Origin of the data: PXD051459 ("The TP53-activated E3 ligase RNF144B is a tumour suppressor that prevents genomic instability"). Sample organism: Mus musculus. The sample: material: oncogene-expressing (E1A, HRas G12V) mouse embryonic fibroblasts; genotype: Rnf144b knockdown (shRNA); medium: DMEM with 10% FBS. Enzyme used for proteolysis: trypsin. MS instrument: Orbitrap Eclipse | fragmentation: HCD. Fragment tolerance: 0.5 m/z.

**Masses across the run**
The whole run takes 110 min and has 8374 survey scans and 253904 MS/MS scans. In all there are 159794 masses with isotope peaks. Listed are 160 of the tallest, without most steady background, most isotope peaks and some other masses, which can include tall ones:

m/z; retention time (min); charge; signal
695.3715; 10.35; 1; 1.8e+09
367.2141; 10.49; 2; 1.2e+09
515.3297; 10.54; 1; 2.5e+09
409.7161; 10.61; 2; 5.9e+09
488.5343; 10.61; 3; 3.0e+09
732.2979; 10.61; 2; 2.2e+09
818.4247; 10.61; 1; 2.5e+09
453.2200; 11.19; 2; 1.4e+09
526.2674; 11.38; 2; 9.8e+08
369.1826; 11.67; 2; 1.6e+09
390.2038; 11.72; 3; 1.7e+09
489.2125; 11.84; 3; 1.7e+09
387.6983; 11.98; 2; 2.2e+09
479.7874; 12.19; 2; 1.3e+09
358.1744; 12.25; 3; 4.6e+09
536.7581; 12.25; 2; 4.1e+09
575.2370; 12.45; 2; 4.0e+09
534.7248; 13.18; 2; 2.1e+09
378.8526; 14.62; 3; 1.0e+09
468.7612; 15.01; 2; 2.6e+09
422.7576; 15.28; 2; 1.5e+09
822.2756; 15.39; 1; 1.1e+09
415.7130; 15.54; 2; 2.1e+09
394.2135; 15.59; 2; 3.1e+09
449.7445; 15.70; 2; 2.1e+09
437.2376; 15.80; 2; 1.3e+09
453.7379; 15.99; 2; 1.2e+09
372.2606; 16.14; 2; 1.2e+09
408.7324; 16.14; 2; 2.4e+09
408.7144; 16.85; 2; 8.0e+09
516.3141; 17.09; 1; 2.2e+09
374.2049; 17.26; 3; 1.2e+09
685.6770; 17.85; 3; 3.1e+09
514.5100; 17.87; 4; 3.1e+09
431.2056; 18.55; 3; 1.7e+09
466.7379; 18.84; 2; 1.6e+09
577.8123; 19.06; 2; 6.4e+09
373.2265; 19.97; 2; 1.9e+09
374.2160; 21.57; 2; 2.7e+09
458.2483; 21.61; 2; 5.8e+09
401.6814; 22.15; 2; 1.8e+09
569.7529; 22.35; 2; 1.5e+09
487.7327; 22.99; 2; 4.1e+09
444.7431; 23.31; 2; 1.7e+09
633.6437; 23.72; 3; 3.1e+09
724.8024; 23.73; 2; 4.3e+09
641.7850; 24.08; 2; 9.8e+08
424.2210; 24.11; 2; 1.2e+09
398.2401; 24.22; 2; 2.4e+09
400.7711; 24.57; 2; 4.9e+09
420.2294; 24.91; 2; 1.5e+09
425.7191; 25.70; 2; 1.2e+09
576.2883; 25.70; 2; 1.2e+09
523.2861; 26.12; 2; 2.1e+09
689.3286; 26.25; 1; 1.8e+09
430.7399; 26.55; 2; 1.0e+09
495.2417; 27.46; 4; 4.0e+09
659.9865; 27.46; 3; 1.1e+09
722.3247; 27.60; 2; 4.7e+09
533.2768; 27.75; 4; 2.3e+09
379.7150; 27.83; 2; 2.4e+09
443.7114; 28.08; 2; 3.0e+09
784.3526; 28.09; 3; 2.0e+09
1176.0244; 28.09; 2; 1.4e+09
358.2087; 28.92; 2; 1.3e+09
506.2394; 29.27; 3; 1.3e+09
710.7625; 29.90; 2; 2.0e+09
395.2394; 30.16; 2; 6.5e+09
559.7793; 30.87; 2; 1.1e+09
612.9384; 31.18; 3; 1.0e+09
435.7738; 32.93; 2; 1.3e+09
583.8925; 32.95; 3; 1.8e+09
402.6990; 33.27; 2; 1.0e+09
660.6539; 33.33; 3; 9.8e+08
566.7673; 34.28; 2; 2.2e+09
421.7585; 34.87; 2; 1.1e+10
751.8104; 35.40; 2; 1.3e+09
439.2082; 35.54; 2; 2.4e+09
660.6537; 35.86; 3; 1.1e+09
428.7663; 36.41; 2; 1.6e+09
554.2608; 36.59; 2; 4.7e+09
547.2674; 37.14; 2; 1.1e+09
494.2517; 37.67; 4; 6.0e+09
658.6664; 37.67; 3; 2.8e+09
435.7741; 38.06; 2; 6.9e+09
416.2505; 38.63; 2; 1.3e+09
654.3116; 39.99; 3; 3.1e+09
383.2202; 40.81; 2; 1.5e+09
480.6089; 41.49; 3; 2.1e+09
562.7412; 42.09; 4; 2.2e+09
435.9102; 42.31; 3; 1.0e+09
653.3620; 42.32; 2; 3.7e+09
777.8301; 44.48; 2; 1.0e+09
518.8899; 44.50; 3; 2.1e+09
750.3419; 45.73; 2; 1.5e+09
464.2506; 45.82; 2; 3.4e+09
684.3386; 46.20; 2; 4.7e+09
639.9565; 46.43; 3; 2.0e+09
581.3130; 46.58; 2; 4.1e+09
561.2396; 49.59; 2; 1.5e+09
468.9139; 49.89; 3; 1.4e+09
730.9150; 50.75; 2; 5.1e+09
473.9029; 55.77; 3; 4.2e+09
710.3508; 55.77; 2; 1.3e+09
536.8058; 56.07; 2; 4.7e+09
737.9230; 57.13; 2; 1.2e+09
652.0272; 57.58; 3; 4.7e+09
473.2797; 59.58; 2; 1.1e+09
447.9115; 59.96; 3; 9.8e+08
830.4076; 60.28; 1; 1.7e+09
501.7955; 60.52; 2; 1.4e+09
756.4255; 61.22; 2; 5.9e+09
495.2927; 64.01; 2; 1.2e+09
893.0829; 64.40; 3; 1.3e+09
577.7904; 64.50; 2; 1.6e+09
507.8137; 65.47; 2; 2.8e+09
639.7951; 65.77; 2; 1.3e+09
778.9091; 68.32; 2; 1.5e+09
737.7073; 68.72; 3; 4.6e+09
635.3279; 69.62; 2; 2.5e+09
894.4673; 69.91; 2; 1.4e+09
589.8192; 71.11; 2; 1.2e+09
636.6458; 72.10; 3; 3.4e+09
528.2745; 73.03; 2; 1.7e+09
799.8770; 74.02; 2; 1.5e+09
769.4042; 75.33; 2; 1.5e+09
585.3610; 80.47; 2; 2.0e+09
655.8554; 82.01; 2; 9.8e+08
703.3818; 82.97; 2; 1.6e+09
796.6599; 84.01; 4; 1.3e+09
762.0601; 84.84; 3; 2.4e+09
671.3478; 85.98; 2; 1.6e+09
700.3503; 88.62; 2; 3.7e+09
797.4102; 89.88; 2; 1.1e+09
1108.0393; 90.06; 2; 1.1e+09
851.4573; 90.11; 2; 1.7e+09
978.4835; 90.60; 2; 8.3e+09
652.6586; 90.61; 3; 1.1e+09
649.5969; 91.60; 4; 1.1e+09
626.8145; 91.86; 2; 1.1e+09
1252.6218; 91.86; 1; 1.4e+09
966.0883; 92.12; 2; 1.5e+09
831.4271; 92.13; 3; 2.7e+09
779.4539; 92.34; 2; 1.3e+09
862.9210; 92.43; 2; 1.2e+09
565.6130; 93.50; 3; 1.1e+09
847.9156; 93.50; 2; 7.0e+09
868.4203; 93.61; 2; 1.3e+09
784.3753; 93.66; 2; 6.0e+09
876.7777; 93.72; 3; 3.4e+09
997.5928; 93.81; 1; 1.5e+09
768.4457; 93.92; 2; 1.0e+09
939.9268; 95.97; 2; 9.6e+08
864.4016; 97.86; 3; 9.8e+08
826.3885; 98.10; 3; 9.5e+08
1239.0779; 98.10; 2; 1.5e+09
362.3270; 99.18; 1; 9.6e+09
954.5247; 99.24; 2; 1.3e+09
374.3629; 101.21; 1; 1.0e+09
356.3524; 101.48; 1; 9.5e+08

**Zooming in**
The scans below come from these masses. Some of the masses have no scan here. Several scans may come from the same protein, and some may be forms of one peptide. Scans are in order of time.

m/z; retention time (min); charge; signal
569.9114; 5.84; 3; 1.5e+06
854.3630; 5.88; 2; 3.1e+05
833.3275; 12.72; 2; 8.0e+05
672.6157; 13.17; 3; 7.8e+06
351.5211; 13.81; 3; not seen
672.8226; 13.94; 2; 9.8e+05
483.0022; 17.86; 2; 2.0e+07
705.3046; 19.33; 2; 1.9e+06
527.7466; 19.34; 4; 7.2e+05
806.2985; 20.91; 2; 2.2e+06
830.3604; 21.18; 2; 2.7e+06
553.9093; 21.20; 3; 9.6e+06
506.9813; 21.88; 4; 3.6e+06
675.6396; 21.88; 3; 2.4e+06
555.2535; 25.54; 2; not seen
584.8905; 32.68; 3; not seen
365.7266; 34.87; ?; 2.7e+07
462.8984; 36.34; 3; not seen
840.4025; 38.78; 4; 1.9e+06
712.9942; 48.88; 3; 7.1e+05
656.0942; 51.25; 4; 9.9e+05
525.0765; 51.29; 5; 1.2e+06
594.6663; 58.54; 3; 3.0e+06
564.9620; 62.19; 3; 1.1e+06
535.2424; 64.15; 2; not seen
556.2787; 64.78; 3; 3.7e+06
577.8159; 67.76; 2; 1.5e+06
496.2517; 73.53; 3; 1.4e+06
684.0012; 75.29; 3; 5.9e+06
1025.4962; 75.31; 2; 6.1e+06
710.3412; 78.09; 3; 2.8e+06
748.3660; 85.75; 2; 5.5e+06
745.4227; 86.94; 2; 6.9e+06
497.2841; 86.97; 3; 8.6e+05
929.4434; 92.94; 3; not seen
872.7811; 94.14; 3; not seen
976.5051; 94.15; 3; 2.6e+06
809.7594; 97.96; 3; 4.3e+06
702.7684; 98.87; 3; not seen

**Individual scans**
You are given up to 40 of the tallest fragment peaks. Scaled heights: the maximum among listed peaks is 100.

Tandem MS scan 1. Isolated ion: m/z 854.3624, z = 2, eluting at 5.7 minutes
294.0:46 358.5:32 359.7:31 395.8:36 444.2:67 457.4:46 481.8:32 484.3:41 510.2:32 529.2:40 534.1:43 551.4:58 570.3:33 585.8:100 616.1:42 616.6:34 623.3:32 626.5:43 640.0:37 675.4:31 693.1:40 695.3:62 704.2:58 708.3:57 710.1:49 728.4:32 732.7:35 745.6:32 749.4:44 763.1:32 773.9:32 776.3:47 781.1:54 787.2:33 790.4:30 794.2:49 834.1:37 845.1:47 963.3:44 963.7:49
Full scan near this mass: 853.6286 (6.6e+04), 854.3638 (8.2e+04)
Annotated peaks: 845.1 -> precursor-H2O^2, 963.3 -> y8, 534.1 -> y4, 616.1 -> b6, 675.4 -> y11^2
Likeliest peptide: GEDGKEEGDEKEEEK, 90%
Protein: High mobility group nucleosome-binding domain-containing protein 5 (Hmgn5, Q9JL35)

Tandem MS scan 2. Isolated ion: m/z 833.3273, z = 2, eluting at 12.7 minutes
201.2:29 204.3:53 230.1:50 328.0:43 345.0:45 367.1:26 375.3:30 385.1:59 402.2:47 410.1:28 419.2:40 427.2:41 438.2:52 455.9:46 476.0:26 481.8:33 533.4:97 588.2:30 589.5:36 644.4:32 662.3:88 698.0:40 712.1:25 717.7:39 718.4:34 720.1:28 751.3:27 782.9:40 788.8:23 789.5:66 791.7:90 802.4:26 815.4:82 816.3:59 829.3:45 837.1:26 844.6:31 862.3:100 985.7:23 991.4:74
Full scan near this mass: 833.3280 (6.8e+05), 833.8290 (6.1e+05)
Annotated peaks: 862.3 -> y9, 533.4 -> y6, 662.3 -> y7, 991.4 -> y10, 385.1 -> b4-NH3, 204.3 -> y2, 230.1 -> b2, 402.2 -> b4, 345.0 -> b3, 419.2 -> y4, 476.0 -> y5
Likeliest peptide: DNDGASDEAEEGGSQGK, 99%
Protein: Protein phosphatase 1B (Ppm1b, Q99NF7)

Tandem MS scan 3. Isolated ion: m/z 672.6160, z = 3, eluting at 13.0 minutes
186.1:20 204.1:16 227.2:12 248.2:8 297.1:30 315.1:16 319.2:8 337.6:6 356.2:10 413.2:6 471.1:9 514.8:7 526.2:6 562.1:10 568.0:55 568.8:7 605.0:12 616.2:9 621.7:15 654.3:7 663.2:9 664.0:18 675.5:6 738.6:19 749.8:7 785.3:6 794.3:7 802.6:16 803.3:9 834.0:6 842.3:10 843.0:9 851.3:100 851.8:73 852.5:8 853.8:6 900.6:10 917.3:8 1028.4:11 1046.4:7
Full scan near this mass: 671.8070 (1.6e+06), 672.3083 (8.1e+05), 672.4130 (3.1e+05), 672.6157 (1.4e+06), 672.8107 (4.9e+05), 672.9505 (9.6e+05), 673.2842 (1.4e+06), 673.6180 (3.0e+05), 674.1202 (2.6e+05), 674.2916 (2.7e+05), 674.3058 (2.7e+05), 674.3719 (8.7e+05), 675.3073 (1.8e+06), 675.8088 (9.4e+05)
Annotated peaks: 851.3 -> y15^2, 568.0 -> y15^3, 297.1 -> b3-H2O, 186.1 -> y2-H2O, 738.6 -> y13^2, 802.6 -> y7 or y14^2, 204.1 -> y2, 315.1 -> b3, 842.3 -> b8, 616.2 -> y11^2, 319.2 -> y3, 917.3 -> y8, 514.8 -> y9-H2O^2, 1046.4 -> y9, 785.3 -> b7, 337.6 -> y6^2
Likeliest peptide: EGQPEEDGKEDQPEEDGK, 99%
Protein: High mobility group nucleosome-binding domain-containing protein 5 (Hmgn5, Q9JL35)

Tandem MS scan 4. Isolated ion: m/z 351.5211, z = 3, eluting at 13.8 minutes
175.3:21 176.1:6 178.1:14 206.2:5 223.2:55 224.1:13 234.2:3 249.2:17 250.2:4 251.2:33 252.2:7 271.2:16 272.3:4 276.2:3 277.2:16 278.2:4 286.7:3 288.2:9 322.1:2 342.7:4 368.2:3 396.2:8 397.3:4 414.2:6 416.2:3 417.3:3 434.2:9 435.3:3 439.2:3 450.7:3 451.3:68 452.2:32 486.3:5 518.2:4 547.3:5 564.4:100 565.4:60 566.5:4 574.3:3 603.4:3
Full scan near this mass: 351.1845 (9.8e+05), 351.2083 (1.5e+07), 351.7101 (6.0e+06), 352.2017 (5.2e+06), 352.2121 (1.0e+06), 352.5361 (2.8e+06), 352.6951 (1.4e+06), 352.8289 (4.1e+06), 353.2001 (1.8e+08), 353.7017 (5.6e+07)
Annotated peaks: 175.3 -> y1, 396.2 -> b5-H2O or y4-H2O
Likeliest peptide: ALGDGAGPAAPR, 70%
Protein: Oligodendrocyte transcription factor 1 (Olig1, Q9JKN5), if the peptide is right

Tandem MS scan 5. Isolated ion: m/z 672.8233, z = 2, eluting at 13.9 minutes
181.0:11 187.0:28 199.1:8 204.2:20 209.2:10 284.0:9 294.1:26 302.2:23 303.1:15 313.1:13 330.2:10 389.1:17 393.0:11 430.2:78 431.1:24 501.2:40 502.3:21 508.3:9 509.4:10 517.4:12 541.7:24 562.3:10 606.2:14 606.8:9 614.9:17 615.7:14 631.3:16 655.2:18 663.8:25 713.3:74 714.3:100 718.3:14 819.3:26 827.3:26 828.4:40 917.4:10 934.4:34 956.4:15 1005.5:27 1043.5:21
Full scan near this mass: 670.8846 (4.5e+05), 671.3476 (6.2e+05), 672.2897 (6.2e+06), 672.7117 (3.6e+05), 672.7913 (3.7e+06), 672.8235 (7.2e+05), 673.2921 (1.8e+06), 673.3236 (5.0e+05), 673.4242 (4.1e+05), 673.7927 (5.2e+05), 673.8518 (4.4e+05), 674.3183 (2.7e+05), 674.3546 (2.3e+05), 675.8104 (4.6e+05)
Annotated peaks: 714.3 -> b7, 828.4 -> b8, 934.4 -> y8, 1005.5 -> y9, 819.3 -> y7, 663.8 -> precursor-H2O^2, 631.3 -> y5, 718.3 -> y6, 517.4 -> y4, 199.1 -> a2
Likeliest peptide: EPLADTSNNQQK, 99%
Protein: YLP motif-containing protein 1 (Ylpm1, D3YWX2)

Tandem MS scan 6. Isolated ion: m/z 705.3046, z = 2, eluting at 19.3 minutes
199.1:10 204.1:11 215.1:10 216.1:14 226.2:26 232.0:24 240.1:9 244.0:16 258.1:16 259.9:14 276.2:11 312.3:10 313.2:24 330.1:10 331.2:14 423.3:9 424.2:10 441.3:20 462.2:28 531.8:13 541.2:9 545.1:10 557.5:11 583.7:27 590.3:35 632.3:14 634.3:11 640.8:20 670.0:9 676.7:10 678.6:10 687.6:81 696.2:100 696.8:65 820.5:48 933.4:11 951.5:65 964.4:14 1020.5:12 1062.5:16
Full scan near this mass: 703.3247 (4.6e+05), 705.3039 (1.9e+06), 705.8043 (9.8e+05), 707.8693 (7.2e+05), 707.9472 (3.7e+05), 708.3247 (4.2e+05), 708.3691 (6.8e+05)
Annotated peaks: 696.2 -> precursor-H2O^2, 951.5 -> y7, 820.5 -> y6, 590.3 -> y4 or b5, 462.2 -> y3, 583.7 -> y9^2, 226.2 -> b2-H2O, 313.2 -> b3-H2O, 441.3 -> b4-H2O, 640.8 -> y10^2, 1062.5 -> y8-NH3, 244.0 -> b2, 258.1 -> y2-H2O, 331.2 -> b3, 216.1 -> a2, 933.4 -> y7-H2O, 276.2 -> y2
Likeliest peptide: ENSQMDDKWEK, 99%
Protein: Vacuolar protein sorting-associated protein 35 (Vps35, Q9EQH3)

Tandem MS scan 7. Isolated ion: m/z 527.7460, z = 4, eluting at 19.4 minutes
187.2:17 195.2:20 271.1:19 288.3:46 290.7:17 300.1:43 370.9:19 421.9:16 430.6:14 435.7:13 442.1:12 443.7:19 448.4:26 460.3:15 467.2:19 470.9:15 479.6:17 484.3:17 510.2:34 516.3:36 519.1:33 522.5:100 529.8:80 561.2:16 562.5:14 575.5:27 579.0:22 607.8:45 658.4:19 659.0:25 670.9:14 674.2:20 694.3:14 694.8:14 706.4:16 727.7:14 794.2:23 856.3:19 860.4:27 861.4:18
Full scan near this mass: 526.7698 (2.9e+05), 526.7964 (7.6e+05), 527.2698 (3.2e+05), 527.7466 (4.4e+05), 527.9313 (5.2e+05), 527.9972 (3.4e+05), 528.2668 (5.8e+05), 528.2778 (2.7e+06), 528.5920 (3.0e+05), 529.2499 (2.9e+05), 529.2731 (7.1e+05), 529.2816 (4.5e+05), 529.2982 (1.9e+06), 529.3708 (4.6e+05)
Annotated peaks: 522.5 -> b5, 529.8 -> y16^3, 288.3 -> b3, 607.8 -> y18^3, 575.5 -> y17^3, 794.2 -> y16^2 or b17-H2O^2, 579.0 -> b13-H2O^2, 187.2 -> b2
Likeliest peptide: VSTPHGVSAGSHGSVEDAEER, 85%
Protein: Protein SHQ1 homolog (Shq1, Q7TMX5)

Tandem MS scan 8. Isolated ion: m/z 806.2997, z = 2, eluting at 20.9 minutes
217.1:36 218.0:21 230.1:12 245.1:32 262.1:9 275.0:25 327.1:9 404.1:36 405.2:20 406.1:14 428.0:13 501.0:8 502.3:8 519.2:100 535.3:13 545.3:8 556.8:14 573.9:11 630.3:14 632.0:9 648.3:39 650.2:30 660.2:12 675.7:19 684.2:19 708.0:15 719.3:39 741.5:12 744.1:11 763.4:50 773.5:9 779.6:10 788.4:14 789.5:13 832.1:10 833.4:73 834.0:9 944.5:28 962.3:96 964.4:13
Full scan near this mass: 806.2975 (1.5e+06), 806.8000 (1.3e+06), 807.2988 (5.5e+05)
Annotated peaks: 519.2 -> b4 or y5, 962.3 -> y9, 833.4 -> y8, 719.3 -> y7, 648.3 -> y6, 404.1 -> y4, 217.1 -> a2, 245.1 -> b2, 650.2 -> b5, 405.2 -> b3, 684.2 -> y12^2, 630.3 -> y6-H2O, 964.4 -> b8
Likeliest peptide: DEC[Carbamidomethyl]NMENAEN[Deamidated]GEAK, 98%
Protein: High mobility group nucleosome-binding domain-containing protein 5 (Hmgn5, Q9JL35)

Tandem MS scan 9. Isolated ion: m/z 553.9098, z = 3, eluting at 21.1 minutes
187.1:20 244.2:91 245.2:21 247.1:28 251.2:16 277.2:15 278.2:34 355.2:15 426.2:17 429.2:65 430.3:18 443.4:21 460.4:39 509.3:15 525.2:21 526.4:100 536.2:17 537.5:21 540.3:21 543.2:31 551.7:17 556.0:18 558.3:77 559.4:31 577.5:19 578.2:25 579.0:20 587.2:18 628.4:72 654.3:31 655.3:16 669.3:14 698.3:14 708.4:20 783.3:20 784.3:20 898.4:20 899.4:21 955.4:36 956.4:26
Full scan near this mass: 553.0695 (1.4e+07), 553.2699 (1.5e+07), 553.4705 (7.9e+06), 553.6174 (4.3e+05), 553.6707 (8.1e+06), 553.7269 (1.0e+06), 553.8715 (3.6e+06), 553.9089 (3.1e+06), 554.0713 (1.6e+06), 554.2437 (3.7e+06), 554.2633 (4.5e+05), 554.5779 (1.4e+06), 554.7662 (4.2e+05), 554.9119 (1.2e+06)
Annotated peaks: 244.2 -> y2, 558.3 -> y5, 429.2 -> y4, 543.2 -> b4, 654.3 -> b5-H2O, 540.3 -> y5-H2O, 525.2 -> b4-H2O, 898.4 -> b7-H2O, 783.3 -> b6-H2O, 551.7 -> b9^2, 655.3 -> b5-H2O M+1, 355.2 -> y3-NH3, 669.3 -> y6-H2O
Likeliest peptide: EYLHEEDGEEGQPK, 90%
Protein: High mobility group nucleosome-binding domain-containing protein 5 (Hmgn5, Q9JL35)

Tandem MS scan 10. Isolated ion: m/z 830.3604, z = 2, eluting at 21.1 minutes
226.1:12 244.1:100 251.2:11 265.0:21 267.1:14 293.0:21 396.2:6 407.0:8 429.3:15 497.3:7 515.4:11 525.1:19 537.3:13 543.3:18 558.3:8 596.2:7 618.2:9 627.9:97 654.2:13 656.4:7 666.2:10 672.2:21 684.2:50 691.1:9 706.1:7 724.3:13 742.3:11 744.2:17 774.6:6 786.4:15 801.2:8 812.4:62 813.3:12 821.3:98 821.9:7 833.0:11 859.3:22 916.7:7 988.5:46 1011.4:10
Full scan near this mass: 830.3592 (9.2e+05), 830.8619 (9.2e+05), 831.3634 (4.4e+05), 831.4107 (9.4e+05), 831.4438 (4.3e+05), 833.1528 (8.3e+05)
Same neutral mass as scan 9, in a different charge state and at about the same time. The peaks in common include that scan's b4, y2, y4 and y5.
Annotated peaks: 244.1 -> y2, 821.3 -> precursor-H2O^2, 627.9 -> y11^2, 684.2 -> y12^2, 988.5 -> y9, 859.3 -> y8, 293.0 -> b2, 265.0 -> a2, 672.2 -> b5, 525.1 -> b4-H2O, 543.3 -> b4, 744.2 -> y7, 429.3 -> y4, 654.2 -> b5-H2O, 226.1 -> y2-H2O, 801.2 -> b6, 558.3 -> y5
Likeliest peptide: EYLHEEDGEEGQPK, 99%
Protein: High mobility group nucleosome-binding domain-containing protein 5 (Hmgn5, Q9JL35)

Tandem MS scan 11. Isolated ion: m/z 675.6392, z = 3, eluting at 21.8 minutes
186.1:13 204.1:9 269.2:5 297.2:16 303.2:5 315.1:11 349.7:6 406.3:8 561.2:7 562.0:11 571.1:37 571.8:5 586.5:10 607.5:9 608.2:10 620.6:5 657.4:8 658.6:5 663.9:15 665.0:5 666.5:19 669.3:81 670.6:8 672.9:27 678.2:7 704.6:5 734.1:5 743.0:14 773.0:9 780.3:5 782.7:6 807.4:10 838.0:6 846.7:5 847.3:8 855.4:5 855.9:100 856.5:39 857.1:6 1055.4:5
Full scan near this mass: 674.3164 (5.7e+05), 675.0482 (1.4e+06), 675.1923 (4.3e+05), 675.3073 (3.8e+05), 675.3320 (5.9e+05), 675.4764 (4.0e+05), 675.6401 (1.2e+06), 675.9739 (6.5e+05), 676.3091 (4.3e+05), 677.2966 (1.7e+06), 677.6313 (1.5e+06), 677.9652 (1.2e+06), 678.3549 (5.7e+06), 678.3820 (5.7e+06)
Annotated peaks: 855.9 -> y15^2, 571.1 -> y15^3, 297.2 -> b3-H2O, 743.0 -> y13^2, 186.1 -> y2-H2O, 315.1 -> b3, 807.4 -> y14^2, 608.2 -> b16^3 or b11^2, 204.1 -> y2, 847.3 -> y15-H2O^2 or y15-NH3^2, 406.3 -> y7^2, 561.2 -> y5, 678.2 -> y12^2, 349.7 -> y6^2, 303.2 -> y3, 734.1 -> y13-H2O^2, 1055.4 -> y9
Likeliest peptide: EGQPEEDGKEDLHEEVGK, 99%
Protein: High mobility group nucleosome-binding domain-containing protein 5 (Hmgn5, Q9JL35)

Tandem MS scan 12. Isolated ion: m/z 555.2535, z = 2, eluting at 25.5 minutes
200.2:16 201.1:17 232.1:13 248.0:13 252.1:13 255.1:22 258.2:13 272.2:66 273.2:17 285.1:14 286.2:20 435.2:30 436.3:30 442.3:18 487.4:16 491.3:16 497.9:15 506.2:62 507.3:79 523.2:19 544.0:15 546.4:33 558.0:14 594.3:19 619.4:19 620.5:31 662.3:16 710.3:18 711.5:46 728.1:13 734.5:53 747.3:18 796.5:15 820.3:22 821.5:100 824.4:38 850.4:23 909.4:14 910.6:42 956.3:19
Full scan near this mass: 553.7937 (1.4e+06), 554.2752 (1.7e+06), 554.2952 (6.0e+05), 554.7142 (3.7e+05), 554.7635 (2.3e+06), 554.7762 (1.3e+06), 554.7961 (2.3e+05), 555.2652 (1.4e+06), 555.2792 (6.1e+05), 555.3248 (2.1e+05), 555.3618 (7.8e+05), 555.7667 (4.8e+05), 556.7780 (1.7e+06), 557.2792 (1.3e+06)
Annotated peaks: 821.5 -> y7, 272.2 -> y2, 506.2 -> y4, 734.5 -> y6, 546.4 -> precursor-H2O^2, 435.2 -> y3, 820.3 -> b8-H2O, 255.1 -> y2-NH3, 619.4 -> y5, 491.3 -> b5 or y8^2
Likeliest peptide: AGC[Carbamidomethyl]SN[Deamidated]IAYPR, 90%
Protein: Sodium/myo-inositol cotransporter (Slc5a3, Q9JKZ2)

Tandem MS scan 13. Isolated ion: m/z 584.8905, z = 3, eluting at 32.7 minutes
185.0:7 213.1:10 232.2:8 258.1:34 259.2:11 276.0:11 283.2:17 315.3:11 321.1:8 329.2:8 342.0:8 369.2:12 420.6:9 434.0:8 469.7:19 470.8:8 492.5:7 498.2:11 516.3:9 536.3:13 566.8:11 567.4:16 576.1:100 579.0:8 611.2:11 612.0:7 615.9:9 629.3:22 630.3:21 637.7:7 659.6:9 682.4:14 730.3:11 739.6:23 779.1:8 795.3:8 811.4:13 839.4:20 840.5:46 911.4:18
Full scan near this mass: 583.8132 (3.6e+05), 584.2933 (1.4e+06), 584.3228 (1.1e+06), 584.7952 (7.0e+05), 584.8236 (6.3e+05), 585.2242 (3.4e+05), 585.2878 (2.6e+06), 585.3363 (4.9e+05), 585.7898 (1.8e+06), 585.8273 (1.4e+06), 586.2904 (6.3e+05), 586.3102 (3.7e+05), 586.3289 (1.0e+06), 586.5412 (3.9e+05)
Annotated peaks: 258.1 -> b2-H2O, 739.6 -> y12^2, 682.4 -> y6, 536.3 -> b8^2, 369.2 -> y3, 276.0 -> b2, 498.2 -> y4, 730.3 -> y12-H2O^2, 611.2 -> y5, 659.6 -> y11^2, 615.9 -> y10^2, 579.0 -> precursor-H2O^3, 795.3 -> y7, 232.2 -> y2, 185.0 -> y3^2
Likeliest peptide: DC[Carbamidomethyl]C[Carbamidomethyl]SDC[Carbamidomethyl]C[Carbamidomethyl]LALEHGR, 99%
Protein: Mediator of RNA polymerase II transcription subunit 13 (Med13, Q5SWW4)

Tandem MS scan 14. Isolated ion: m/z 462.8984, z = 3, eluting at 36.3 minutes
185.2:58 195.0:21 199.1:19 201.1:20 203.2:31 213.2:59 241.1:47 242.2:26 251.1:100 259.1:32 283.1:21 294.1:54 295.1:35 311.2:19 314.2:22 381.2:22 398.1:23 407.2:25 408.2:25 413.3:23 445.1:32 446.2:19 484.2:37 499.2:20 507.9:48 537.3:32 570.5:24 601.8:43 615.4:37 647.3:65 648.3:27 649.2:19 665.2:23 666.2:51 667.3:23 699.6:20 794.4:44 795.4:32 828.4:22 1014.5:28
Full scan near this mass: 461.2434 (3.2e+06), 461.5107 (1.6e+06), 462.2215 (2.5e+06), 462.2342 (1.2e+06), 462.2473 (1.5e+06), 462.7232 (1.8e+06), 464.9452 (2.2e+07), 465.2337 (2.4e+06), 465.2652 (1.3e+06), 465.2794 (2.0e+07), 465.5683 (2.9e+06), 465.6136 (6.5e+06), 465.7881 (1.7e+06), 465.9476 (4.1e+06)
Annotated peaks: 647.3 -> y5, 185.2 -> b2, 507.9 -> y8^2, 794.4 -> y6, 601.8 -> y10^2, 484.2 -> y4, 1014.5 -> y8, 648.3 -> y5 M+1, 398.1 -> y6^2, 499.2 -> y8-NH3^2 or y8-H2O^2
Likeliest peptide: AITSGYFYHTAR, 90%
Protein: Pre-mRNA-splicing factor ATP-dependent RNA helicase DHX16 (Dhx16, Q921Y1)

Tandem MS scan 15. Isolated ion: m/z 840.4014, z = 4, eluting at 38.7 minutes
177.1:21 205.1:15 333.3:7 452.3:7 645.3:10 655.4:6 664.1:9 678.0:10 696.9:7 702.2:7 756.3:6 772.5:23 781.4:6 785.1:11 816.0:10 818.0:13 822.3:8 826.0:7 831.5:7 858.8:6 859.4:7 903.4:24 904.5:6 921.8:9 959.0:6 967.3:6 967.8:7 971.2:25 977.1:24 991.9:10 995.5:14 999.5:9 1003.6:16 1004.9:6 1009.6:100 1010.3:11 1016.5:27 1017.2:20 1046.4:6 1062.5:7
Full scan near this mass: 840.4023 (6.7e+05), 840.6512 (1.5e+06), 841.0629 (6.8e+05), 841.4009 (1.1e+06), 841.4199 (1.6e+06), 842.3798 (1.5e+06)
Annotated peaks: 1009.6 -> y28^3, 1016.5 -> y9, 977.1 -> y28-H3PO4^3 or y27^3, 903.4 -> y8, 772.5 -> y7, 177.1 -> a2, 205.1 -> b2, 818.0 -> y15^2, 816.0 -> precursor-H3PO4^4, 678.0 -> y19^3, 999.5 -> y9-NH3, 452.3 -> y8^2, 333.3 -> b3, 959.0 -> y18-H2O^2, 904.5 -> y8 M+1
Likeliest peptide: GFQPSRPTAQQEPDGKPASS[Phospho]PVIMASQTTHK, 70% / GFQPSRPTAQQEPDGKPAS[Phospho]SPVIMASQTTHK, 20%
The peaks do not settle the modification site.
Protein: Coatomer subunit beta' (Copb2, O55029)

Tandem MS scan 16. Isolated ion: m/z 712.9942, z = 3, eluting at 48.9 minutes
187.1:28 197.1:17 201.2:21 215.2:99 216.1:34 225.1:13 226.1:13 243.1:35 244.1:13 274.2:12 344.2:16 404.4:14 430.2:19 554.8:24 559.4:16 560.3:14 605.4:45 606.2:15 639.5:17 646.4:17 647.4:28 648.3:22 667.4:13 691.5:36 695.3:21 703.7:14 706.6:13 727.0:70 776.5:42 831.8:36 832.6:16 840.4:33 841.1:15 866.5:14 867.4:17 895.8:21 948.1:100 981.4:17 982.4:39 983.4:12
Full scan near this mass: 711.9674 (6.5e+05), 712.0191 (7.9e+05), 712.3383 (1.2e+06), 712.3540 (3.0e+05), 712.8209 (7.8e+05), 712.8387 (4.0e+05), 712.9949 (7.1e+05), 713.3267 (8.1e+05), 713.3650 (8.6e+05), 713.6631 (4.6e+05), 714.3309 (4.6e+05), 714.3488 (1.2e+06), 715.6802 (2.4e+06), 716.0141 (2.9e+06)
Annotated peaks: 948.1 -> y16^2, 215.2 -> a2, 727.0 -> y12^2, 776.5 -> y13^2, 691.5 -> y11^2, 243.1 -> b2, 840.4 -> y14^2, 554.8 -> y9^2, 867.4 -> b15^2, 404.4 -> y3, 225.1 -> b2-H2O, 667.4 -> b6-H2O
Likeliest peptide: EISQQVASWTEDDEDTRK, 99%
Protein: Peroxisomal N(1)-acetyl-spermine/spermidine oxidase (Paox, Q8C0L6)

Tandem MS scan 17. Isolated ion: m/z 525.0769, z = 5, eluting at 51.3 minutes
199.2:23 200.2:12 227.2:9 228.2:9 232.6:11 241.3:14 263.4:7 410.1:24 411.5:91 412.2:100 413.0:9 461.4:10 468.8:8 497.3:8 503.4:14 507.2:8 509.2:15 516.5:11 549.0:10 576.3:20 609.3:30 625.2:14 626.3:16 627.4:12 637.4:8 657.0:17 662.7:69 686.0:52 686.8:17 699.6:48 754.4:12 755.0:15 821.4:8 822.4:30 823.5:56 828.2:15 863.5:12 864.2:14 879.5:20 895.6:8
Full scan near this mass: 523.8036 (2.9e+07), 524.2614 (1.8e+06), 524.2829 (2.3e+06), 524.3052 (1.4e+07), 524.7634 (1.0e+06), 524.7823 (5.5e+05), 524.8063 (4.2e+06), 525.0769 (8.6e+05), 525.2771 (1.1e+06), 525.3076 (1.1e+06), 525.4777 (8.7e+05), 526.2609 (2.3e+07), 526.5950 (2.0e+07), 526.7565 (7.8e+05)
Annotated peaks: 662.7 -> y17^3, 686.0 -> y12^2, 609.3 -> y16^3 or a6, 410.1 -> b4, 576.3 -> y15^3, 626.3 -> b11^2, 828.2 -> y14^2, 509.2 -> b5, 503.4 -> y13^3, 754.4 -> y13^2, 863.5 -> y15^2, 461.4 -> y4, 637.4 -> y11^2 or b6, 497.3 -> y13-H2O^3
Likeliest peptide: SHGQVQC[Carbamidomethyl]VAFHPSRPFLLVASQR, 90%
Protein: Ribosome biogenesis protein BOP1 (Bop1, P97452)

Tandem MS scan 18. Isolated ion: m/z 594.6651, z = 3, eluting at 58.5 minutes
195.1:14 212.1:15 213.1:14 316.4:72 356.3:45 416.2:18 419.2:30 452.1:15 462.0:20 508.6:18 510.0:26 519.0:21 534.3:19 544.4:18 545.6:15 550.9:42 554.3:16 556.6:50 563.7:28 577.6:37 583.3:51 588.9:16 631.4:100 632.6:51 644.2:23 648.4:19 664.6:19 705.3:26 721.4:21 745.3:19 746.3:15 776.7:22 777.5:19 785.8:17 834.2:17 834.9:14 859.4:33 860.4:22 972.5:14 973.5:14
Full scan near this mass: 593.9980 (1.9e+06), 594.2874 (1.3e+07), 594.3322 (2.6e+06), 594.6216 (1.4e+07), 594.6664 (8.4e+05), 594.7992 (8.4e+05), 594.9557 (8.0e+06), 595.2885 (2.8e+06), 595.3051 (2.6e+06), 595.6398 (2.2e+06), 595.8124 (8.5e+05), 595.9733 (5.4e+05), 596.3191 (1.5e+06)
Annotated peaks: -
Likeliest peptide: no peptide assigned

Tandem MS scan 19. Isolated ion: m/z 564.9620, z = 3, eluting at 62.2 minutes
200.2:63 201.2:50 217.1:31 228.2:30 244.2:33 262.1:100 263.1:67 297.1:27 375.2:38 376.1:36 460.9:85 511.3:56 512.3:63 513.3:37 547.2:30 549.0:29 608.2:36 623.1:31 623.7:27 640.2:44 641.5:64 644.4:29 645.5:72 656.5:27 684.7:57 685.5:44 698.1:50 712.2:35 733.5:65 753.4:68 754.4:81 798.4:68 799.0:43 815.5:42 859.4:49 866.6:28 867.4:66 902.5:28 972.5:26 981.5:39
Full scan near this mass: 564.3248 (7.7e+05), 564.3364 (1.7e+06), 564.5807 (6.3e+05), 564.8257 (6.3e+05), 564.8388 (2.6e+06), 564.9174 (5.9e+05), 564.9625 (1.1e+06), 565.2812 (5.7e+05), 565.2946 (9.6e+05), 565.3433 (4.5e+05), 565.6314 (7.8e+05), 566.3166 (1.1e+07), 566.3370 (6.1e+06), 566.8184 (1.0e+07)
Annotated peaks: 798.4 -> y15^2, 684.7 -> y12^2, 859.4 -> y7, 981.5 -> b10, 608.2 -> b7 or y10^2, 712.2 -> y6, 297.1 -> a4, 656.5 -> y11^2, 972.5 -> y8
Likeliest peptide: PGGLGPELLFHDGQQK, 99%
Protein: Zinc finger MYM-type protein 3 (Zmym3, Q9JLM4)

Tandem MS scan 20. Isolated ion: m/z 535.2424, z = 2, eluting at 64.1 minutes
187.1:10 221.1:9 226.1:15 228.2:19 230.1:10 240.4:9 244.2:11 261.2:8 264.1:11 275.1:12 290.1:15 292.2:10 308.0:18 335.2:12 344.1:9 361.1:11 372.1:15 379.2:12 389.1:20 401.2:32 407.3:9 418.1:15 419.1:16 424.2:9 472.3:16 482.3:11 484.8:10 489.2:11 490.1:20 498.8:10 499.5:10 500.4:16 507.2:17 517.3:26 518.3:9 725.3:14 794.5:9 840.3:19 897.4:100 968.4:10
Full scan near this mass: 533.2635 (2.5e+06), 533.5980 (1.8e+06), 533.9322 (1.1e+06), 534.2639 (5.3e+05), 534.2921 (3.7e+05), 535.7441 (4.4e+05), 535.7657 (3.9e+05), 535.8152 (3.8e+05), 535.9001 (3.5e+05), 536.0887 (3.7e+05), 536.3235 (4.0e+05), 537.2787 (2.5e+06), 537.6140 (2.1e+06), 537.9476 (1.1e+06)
Annotated peaks: 897.4 -> y8, 840.3 -> y7, 725.3 -> y6, 335.2 -> y3, 482.3 -> y4, 230.1 -> b3, 968.4 -> y9, 484.8 -> y9^2, 261.2 -> y2-NH3
Likeliest peptide: TAGN[Deamidated]GWFGMK, 98%
Protein: Deoxynucleotidyltransferase terminal-interacting protein 2 (Dnttip2, Q8R2M2)

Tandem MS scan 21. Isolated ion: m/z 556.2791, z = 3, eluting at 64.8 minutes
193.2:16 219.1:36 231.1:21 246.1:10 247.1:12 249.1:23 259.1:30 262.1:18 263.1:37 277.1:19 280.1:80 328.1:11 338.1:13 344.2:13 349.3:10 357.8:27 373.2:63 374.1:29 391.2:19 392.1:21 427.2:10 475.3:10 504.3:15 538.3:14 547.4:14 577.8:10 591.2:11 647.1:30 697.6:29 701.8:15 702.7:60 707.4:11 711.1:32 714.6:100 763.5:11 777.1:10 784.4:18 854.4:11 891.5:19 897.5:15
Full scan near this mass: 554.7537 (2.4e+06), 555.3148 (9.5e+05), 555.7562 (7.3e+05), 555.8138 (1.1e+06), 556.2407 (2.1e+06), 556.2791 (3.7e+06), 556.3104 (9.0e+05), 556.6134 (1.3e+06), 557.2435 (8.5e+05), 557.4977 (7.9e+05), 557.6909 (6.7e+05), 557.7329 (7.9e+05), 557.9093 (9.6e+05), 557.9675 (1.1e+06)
Annotated peaks: 714.6 -> y6, 711.1 -> y12^2, 647.1 -> y11^2, 357.8 -> y6^2, 504.3 -> y4, 854.4 -> b7, 777.1 -> y13^2, 246.1 -> b2
Likeliest peptide: NMQN[Deamidated]VEHVPLTLDR, 80% / N[Deamidated]MQNVEHVPLTLDR, 5%
The peaks do not settle the modification site.
Protein: Proteasome subunit beta type-1 (Psmb1, O09061)

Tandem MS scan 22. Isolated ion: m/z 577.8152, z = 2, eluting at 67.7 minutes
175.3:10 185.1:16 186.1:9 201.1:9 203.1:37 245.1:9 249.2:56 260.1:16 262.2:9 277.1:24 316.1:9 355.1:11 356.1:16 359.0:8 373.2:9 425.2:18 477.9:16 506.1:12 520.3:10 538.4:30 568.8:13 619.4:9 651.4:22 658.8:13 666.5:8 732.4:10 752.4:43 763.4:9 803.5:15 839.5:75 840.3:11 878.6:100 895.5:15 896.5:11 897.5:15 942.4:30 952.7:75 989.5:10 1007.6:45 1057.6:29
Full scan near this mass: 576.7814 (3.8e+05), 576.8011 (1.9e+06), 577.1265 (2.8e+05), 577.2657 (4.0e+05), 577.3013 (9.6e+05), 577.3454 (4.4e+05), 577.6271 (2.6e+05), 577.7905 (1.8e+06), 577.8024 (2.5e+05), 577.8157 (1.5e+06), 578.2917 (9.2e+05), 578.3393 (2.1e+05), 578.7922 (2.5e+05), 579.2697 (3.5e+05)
Annotated peaks: 839.5 -> y7, 952.7 -> y8, 752.4 -> y6, 203.1 -> b2, 538.4 -> y4, 651.4 -> y5, 425.2 -> y3, 185.1 -> b2-H2O, 568.8 -> precursor-H2O^2, 840.3 -> y7 M+1, 175.3 -> y1, 520.3 -> y4-H2O, 262.2 -> y2, 316.1 -> b3, 245.1 -> y2-NH3
Likeliest peptide: AMLSTILYSR, 99%
Protein: Proteasome subunit beta type-1 (Psmb1, O09061)

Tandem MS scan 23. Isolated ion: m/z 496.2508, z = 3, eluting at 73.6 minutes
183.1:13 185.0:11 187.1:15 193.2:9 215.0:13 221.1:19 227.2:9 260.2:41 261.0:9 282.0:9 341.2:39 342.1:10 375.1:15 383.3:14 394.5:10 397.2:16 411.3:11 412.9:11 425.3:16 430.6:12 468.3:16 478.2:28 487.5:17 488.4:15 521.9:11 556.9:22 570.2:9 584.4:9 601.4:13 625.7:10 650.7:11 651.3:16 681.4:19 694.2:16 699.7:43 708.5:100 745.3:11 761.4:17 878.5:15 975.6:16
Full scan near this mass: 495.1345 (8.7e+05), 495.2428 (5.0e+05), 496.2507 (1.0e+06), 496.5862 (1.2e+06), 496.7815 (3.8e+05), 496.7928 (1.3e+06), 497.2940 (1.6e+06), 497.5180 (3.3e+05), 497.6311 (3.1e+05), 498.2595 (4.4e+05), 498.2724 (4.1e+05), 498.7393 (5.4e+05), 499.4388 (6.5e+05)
Annotated peaks: 708.5 -> y12^2, 260.2 -> y2, 556.9 -> b10^2 or y9^2, 761.4 -> y6, 651.3 -> y11^2, 975.6 -> y8, 187.1 -> b2, 375.1 -> b4 or y3, 601.4 -> y5, 584.4 -> y5-NH3
Likeliest peptide: AN[Deamidated]GMHTLC[Carbamidomethyl]LLDIK, 95%
Protein: Diphthine methyl ester synthase (Dph5, Q9CWQ0)

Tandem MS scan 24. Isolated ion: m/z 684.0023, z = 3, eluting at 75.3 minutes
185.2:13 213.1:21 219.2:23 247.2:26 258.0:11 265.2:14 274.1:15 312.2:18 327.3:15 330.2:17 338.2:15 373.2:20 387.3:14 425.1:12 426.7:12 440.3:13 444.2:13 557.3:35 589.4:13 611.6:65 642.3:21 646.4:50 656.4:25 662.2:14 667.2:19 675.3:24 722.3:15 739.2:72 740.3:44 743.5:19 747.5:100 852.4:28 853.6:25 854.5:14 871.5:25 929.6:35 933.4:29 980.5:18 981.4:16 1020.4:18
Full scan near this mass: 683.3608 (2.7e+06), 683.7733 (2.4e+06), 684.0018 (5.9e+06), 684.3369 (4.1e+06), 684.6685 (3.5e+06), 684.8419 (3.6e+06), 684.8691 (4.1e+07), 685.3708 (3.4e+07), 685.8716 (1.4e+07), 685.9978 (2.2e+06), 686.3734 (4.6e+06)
Annotated peaks: 747.5 -> y12^2, 739.2 -> y5, 740.3 -> y5 M+1, 557.3 -> b5, 929.6 -> b16-H2O^2, 852.4 -> y6, 656.4 -> b12^2, 213.1 -> b2-H2O, 312.2 -> b3-H2O, 980.5 -> y7, 330.2 -> b3, 338.2 -> y2, 425.1 -> b4-H2O, 426.7 -> y6^2
Likeliest peptide: ETVINPETGEQIQSWYR, 90%
Protein: Dipeptidyl peptidase 3 (Dpp3, Q99KK7)

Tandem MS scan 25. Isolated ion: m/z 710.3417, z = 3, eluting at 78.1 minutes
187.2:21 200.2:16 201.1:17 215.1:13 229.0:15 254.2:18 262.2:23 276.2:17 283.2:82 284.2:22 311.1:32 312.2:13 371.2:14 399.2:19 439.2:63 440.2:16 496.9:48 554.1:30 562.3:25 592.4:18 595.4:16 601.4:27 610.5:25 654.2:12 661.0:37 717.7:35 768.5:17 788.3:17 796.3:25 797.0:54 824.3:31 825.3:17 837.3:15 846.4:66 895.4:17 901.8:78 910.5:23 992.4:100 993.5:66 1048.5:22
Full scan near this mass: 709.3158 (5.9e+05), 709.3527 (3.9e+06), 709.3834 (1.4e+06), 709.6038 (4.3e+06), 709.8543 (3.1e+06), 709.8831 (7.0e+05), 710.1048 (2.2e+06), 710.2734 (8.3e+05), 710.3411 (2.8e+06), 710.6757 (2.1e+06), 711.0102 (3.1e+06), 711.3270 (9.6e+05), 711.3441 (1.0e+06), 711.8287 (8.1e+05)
Annotated peaks: 992.4 -> y8, 283.2 -> a2, 993.5 -> y8 M+1, 439.2 -> b3, 496.9 -> y8^2, 661.0 -> y11^2, 717.7 -> y12^2, 311.1 -> b2, 824.3 -> y6, 554.1 -> y9^2, 796.3 -> y14^2, 562.3 -> y4, 262.2 -> y2, 399.2 -> y3, 825.3 -> y6 M+1, 895.4 -> y7, 595.4 -> b5, 200.2 -> y3^2, 440.2 -> b3 M+1
Likeliest peptide: YFQVGTIVDNPADFYHSR, 99%
Protein: Deoxynucleotidyltransferase terminal-interacting protein 2 (Dnttip2, Q8R2M2)

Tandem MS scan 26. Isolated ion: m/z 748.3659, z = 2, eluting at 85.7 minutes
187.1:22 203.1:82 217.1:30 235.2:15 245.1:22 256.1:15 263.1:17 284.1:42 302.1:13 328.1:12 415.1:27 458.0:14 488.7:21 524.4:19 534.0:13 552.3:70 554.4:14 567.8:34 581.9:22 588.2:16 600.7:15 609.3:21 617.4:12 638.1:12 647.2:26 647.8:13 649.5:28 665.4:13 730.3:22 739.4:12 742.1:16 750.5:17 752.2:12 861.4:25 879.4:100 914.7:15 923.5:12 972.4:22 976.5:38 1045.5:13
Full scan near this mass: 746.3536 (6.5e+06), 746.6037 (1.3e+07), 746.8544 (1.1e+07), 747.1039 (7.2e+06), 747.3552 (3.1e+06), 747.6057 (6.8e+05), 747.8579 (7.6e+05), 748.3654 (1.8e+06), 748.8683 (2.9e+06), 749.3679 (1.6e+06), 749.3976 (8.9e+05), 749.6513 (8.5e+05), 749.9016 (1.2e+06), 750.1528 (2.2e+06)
Annotated peaks: 879.4 -> b8, 203.1 -> y2, 552.3 -> b5, 284.1 -> b3-H2O, 976.5 -> b9, 415.1 -> b4, 861.4 -> b8-H2O, 581.9 -> b10^2, 187.1 -> b2, 488.7 -> b9^2, 524.4 -> a5, 750.5 -> b7, 302.1 -> b3, 617.4 -> y5, 739.4 -> precursor-H2O^2
Likeliest peptide: SVDLHPTEPWMLA, 99%
Protein: Coatomer subunit beta' (Copb2, O55029)

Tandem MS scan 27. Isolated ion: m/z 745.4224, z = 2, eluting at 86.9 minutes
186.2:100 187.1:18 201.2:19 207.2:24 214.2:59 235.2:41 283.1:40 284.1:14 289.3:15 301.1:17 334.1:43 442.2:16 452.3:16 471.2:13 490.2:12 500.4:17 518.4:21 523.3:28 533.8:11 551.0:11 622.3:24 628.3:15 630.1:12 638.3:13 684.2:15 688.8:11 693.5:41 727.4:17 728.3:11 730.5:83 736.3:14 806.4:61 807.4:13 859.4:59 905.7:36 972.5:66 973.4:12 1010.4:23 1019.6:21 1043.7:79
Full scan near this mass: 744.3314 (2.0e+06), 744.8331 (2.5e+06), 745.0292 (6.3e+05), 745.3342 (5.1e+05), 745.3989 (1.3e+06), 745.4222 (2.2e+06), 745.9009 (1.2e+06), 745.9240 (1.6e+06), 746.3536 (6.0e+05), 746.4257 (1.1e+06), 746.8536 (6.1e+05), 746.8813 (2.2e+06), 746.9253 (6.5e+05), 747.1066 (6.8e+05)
Annotated peaks: 186.2 -> a2, 806.4 -> y8, 214.2 -> b2, 693.5 -> y7, 283.1 -> b3-H2O, 905.7 -> y9, 523.3 -> y5, 622.3 -> y6, 1019.6 -> y10, 201.2 -> y2-NH3, 301.1 -> b3, 452.3 -> y4, 289.3 -> y3, 736.3 -> precursor-H2O^2, 807.4 -> y8 M+1, 471.2 -> b5, 630.1 -> y13-H2O^2
Likeliest peptide: NVSLGNVLAVAYAAK, 99%
Protein: Dipeptidyl peptidase 3 (Dpp3, Q99KK7)

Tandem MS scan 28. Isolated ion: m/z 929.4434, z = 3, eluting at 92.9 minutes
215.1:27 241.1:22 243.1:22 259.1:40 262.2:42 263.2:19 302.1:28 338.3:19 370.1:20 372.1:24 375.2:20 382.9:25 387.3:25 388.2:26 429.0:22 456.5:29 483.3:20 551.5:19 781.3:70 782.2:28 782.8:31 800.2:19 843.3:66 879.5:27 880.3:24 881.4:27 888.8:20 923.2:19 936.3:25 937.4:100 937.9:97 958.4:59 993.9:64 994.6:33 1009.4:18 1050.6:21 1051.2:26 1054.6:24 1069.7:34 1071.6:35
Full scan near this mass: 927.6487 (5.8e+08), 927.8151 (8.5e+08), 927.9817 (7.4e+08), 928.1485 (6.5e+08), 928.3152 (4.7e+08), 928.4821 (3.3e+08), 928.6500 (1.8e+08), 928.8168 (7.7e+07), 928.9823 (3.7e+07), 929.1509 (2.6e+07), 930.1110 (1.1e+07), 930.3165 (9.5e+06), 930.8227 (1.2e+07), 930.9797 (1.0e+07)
Annotated peaks: 937.4 -> y16^2, 843.3 -> y7, 993.9 -> y17^2, 958.4 -> y8, 1071.6 -> y9, 302.1 -> y3-NH3, 215.1 -> y2-NH3 or b4^2, 1050.6 -> y18^2, 888.8 -> y15^2, 800.2 -> b7
Likeliest peptide: GIEEEEILPGFILC[Carbamidomethyl]DLN[Deamidated]NLC[Carbamidomethyl]HSGR, 85% / GIEEEEILPGFILC[Carbamidomethyl]DLNN[Deamidated]LC[Carbamidomethyl]HSGR, 5%
The peaks do not settle the modification site.
Protein: Eukaryotic peptide chain release factor GTP-binding subunit ERF3A (Gspt1, Q8R050)

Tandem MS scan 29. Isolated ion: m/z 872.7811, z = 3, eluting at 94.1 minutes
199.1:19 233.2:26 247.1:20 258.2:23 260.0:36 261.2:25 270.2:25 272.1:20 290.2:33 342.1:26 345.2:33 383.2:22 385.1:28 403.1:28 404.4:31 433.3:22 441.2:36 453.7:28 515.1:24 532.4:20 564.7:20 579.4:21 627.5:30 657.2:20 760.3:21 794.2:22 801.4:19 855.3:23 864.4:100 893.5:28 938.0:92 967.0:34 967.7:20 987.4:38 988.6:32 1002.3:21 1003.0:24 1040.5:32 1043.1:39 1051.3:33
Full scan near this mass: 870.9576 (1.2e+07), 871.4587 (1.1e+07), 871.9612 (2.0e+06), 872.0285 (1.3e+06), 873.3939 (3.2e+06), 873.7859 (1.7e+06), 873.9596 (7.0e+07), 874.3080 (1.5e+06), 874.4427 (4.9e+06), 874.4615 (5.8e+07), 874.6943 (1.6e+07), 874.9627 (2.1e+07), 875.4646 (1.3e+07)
Annotated peaks: 864.4 -> y14^2, 938.0 -> y15^2, 1043.1 -> b17^2, 987.4 -> b8 or y16^2, 1051.3 -> y17^2, 290.2 -> b2, 385.1 -> b3-H2O, 403.1 -> b3, 270.2 -> y2-H2O, 272.1 -> b2-H2O, 532.4 -> y4
Likeliest peptide: EC[Carbamidomethyl]IIQVFPDEFHLQTLNPFLR, 90%
Protein: Vacuolar protein sorting-associated protein 35 (Vps35, Q9EQH3)

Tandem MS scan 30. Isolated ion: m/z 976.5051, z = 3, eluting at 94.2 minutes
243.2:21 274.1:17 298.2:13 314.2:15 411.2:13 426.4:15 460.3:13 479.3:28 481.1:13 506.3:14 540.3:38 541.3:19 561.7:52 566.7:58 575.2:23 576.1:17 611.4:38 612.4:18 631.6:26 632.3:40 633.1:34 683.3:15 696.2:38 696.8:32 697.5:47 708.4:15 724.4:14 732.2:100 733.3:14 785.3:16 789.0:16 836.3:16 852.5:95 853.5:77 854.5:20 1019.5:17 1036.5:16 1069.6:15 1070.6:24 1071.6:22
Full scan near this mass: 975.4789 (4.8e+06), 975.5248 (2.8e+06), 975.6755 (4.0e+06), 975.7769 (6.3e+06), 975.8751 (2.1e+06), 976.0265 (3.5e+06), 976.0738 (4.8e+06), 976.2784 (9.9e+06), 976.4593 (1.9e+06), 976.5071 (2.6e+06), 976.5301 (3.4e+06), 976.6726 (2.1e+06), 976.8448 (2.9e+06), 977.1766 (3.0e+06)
Annotated peaks: 732.2 -> b13^2, 632.3 -> b11^2, 696.8 -> b12^2, 274.1 -> y2, 1019.5 -> b9-H2O, 789.0 -> b14^2, 836.3 -> y7 or b7-NH3, 708.4 -> y6
Likeliest peptide: N[Deamidated]HVQPYIPSILEALMVPTSQGFTEVR, 20% / NHVQPYIPSILEALMVPTSQ[Deamidated]GFTEVR, 20%
The peaks do not settle the modification site.
Protein: Protein Niban 2 (Niban2, Q8R1F1), if the peptide is right

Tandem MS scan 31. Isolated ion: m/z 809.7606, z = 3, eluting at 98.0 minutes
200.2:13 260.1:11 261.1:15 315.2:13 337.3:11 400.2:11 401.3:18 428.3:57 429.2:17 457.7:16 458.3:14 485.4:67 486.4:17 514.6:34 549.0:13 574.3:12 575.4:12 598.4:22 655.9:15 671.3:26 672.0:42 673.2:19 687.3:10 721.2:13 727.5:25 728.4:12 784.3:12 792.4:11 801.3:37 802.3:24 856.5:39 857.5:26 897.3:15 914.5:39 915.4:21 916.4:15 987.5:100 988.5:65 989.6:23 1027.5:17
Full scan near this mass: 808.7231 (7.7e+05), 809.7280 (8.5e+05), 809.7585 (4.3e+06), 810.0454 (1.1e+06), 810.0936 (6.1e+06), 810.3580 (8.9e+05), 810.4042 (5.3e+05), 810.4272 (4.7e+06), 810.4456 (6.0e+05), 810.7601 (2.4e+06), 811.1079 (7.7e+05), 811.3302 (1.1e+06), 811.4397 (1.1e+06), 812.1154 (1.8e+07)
Annotated peaks: 987.5 -> y9, 485.4 -> y5, 988.5 -> y9 M+1, 428.3 -> y4, 914.5 -> b8, 856.5 -> y8, 801.3 -> b7, 671.3 -> b12^2, 857.5 -> y8 M+1, 727.5 -> y7, 802.3 -> b7 M+1, 598.4 -> y6, 673.2 -> b6, 401.3 -> b7^2, 486.4 -> y5 M+1, 429.2 -> y4 M+1, 1027.5 -> b9, 897.3 -> b8-NH3, 721.2 -> b13^2, 728.4 -> y7 M+1, 784.3 -> b7-NH3, 574.3 -> b5, 260.1 -> y2
Likeliest peptide: LC[Carbamidomethyl]GNEVQILSNLVMEELGPALK, 99%
Protein: Protein Niban 2 (Niban2, Q8R1F1)

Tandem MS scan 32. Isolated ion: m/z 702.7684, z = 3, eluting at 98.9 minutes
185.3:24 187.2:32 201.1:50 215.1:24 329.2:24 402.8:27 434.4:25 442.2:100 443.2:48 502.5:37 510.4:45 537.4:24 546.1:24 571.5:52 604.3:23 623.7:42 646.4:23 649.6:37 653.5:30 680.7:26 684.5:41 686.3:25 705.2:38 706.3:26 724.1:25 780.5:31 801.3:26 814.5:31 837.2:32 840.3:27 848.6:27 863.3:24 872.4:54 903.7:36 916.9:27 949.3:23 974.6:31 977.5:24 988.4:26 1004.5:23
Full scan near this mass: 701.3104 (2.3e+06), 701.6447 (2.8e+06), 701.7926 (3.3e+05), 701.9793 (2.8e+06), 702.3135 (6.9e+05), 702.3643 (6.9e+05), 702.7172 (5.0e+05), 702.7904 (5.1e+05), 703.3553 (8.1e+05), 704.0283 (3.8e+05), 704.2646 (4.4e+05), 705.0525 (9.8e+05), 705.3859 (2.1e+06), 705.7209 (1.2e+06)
Annotated peaks: 442.2 -> b4, 571.5 -> y10^2, 201.1 -> y3^2, 502.5 -> y4, 187.2 -> a2, 814.5 -> y7, 848.6 -> b8-H2O, 215.1 -> b2, 329.2 -> b3
Likeliest peptide: TINIPLLTVVDLAQLTLLR, 75%
Protein: Lysosome membrane protein 2 (Scarb2, O35114), if the peptide is right

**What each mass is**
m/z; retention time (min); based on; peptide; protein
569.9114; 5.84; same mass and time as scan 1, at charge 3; GEDGKEEGDEKEEEK; Hmgn5
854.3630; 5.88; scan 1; GEDGKEEGDEKEEEK; Hmgn5
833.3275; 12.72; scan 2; DNDGASDEAEEGGSQGK; Ppm1b
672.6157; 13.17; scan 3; EGQPEEDGKEDQPEEDGK; Hmgn5
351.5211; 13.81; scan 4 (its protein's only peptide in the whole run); ALGDGAGPAAPR (uncertain); Olig1, if the peptide is right (rests on one peptide)
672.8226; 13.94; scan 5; EPLADTSNNQQK; Ylpm1
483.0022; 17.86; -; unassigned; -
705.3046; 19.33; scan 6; ENSQMDDKWEK; Vps35
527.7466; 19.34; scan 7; VSTPHGVSAGSHGSVEDAEER; Shq1
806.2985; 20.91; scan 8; DEC[Carbamidomethyl]NMENAEN[Deamidated]GEAK; Hmgn5
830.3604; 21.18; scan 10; EYLHEEDGEEGQPK; Hmgn5
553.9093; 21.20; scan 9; EYLHEEDGEEGQPK; Hmgn5
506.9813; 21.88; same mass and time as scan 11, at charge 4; EGQPEEDGKEDLHEEVGK; Hmgn5
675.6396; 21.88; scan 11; EGQPEEDGKEDLHEEVGK; Hmgn5
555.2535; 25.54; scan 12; AGC[Carbamidomethyl]SN[Deamidated]IAYPR; Slc5a3
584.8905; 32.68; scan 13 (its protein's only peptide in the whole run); DC[Carbamidomethyl]C[Carbamidomethyl]SDC[Carbamidomethyl]C[Carbamidomethyl]LALEHGR; Med13 (rests on one peptide)
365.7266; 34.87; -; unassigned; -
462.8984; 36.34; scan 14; AITSGYFYHTAR; Dhx16
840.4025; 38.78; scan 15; GFQPSRPTAQQEPDGKPASS[Phospho]PVIMASQTTHK (site uncertain); Copb2
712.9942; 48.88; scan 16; EISQQVASWTEDDEDTRK; Paox
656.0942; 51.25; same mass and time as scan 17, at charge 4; SHGQVQC[Carbamidomethyl]VAFHPSRPFLLVASQR; Bop1
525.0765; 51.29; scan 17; SHGQVQC[Carbamidomethyl]VAFHPSRPFLLVASQR; Bop1
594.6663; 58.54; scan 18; unassigned; -
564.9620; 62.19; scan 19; PGGLGPELLFHDGQQK; Zmym3
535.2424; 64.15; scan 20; TAGN[Deamidated]GWFGMK; Dnttip2
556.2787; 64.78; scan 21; NMQN[Deamidated]VEHVPLTLDR (site uncertain); Psmb1
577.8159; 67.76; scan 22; AMLSTILYSR; Psmb1
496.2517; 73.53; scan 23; AN[Deamidated]GMHTLC[Carbamidomethyl]LLDIK; Dph5
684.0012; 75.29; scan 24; ETVINPETGEQIQSWYR; Dpp3
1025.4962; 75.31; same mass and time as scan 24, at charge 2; ETVINPETGEQIQSWYR; Dpp3
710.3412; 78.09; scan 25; YFQVGTIVDNPADFYHSR; Dnttip2
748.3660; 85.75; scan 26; SVDLHPTEPWMLA; Copb2
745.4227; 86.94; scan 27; NVSLGNVLAVAYAAK; Dpp3
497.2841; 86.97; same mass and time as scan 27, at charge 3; NVSLGNVLAVAYAAK; Dpp3
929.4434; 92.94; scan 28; GIEEEEILPGFILC[Carbamidomethyl]DLN[Deamidated]NLC[Carbamidomethyl]HSGR (site uncertain); Gspt1
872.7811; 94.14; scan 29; EC[Carbamidomethyl]IIQVFPDEFHLQTLNPFLR; Vps35
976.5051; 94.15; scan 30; N[Deamidated]HVQPYIPSILEALMVPTSQGFTEVR (only a guess); Niban2, if the peptide is right
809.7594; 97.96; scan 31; LC[Carbamidomethyl]GNEVQILSNLVMEELGPALK; Niban2
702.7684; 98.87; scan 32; TINIPLLTVVDLAQLTLLR (uncertain); Scarb2, if the peptide is right

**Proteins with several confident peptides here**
- Scans 1, 3, 8, 9, 10 and 11: 5 peptides of High mobility group nucleosome-binding domain-containing protein 5 (Hmgn5, Q9JL35). These scans cover residues 70-83, 185-199, 237-254, 291-304 and 309-326 of its 406 residues.
- Scans 6 and 29: 2 peptides of Vacuolar protein sorting-associated protein 35 (Vps35, Q9EQH3). These scans cover residues 264-284 and 545-555 of its 796 residues.
- Scans 15 and 26: 2 peptides of Coatomer subunit beta' (Copb2, O55029). These scans cover residues 20-32 and 841-871 of its 905 residues.
- Scans 20 and 25: 2 peptides of Deoxynucleotidyltransferase terminal-interacting protein 2 (Dnttip2, Q8R2M2). These scans cover residues 642-651 and 689-706 of its 758 residues.
- Scans 21 and 22: 2 peptides of Proteasome subunit beta type-1 (Psmb1, O09061). These scans cover residues 117-126 and 184-197 of its 240 residues.
- Scans 24 and 27: 2 peptides of Dipeptidyl peptidase 3 (Dpp3, Q99KK7). These scans cover residues 406-420 and 474-490 of its 738 residues.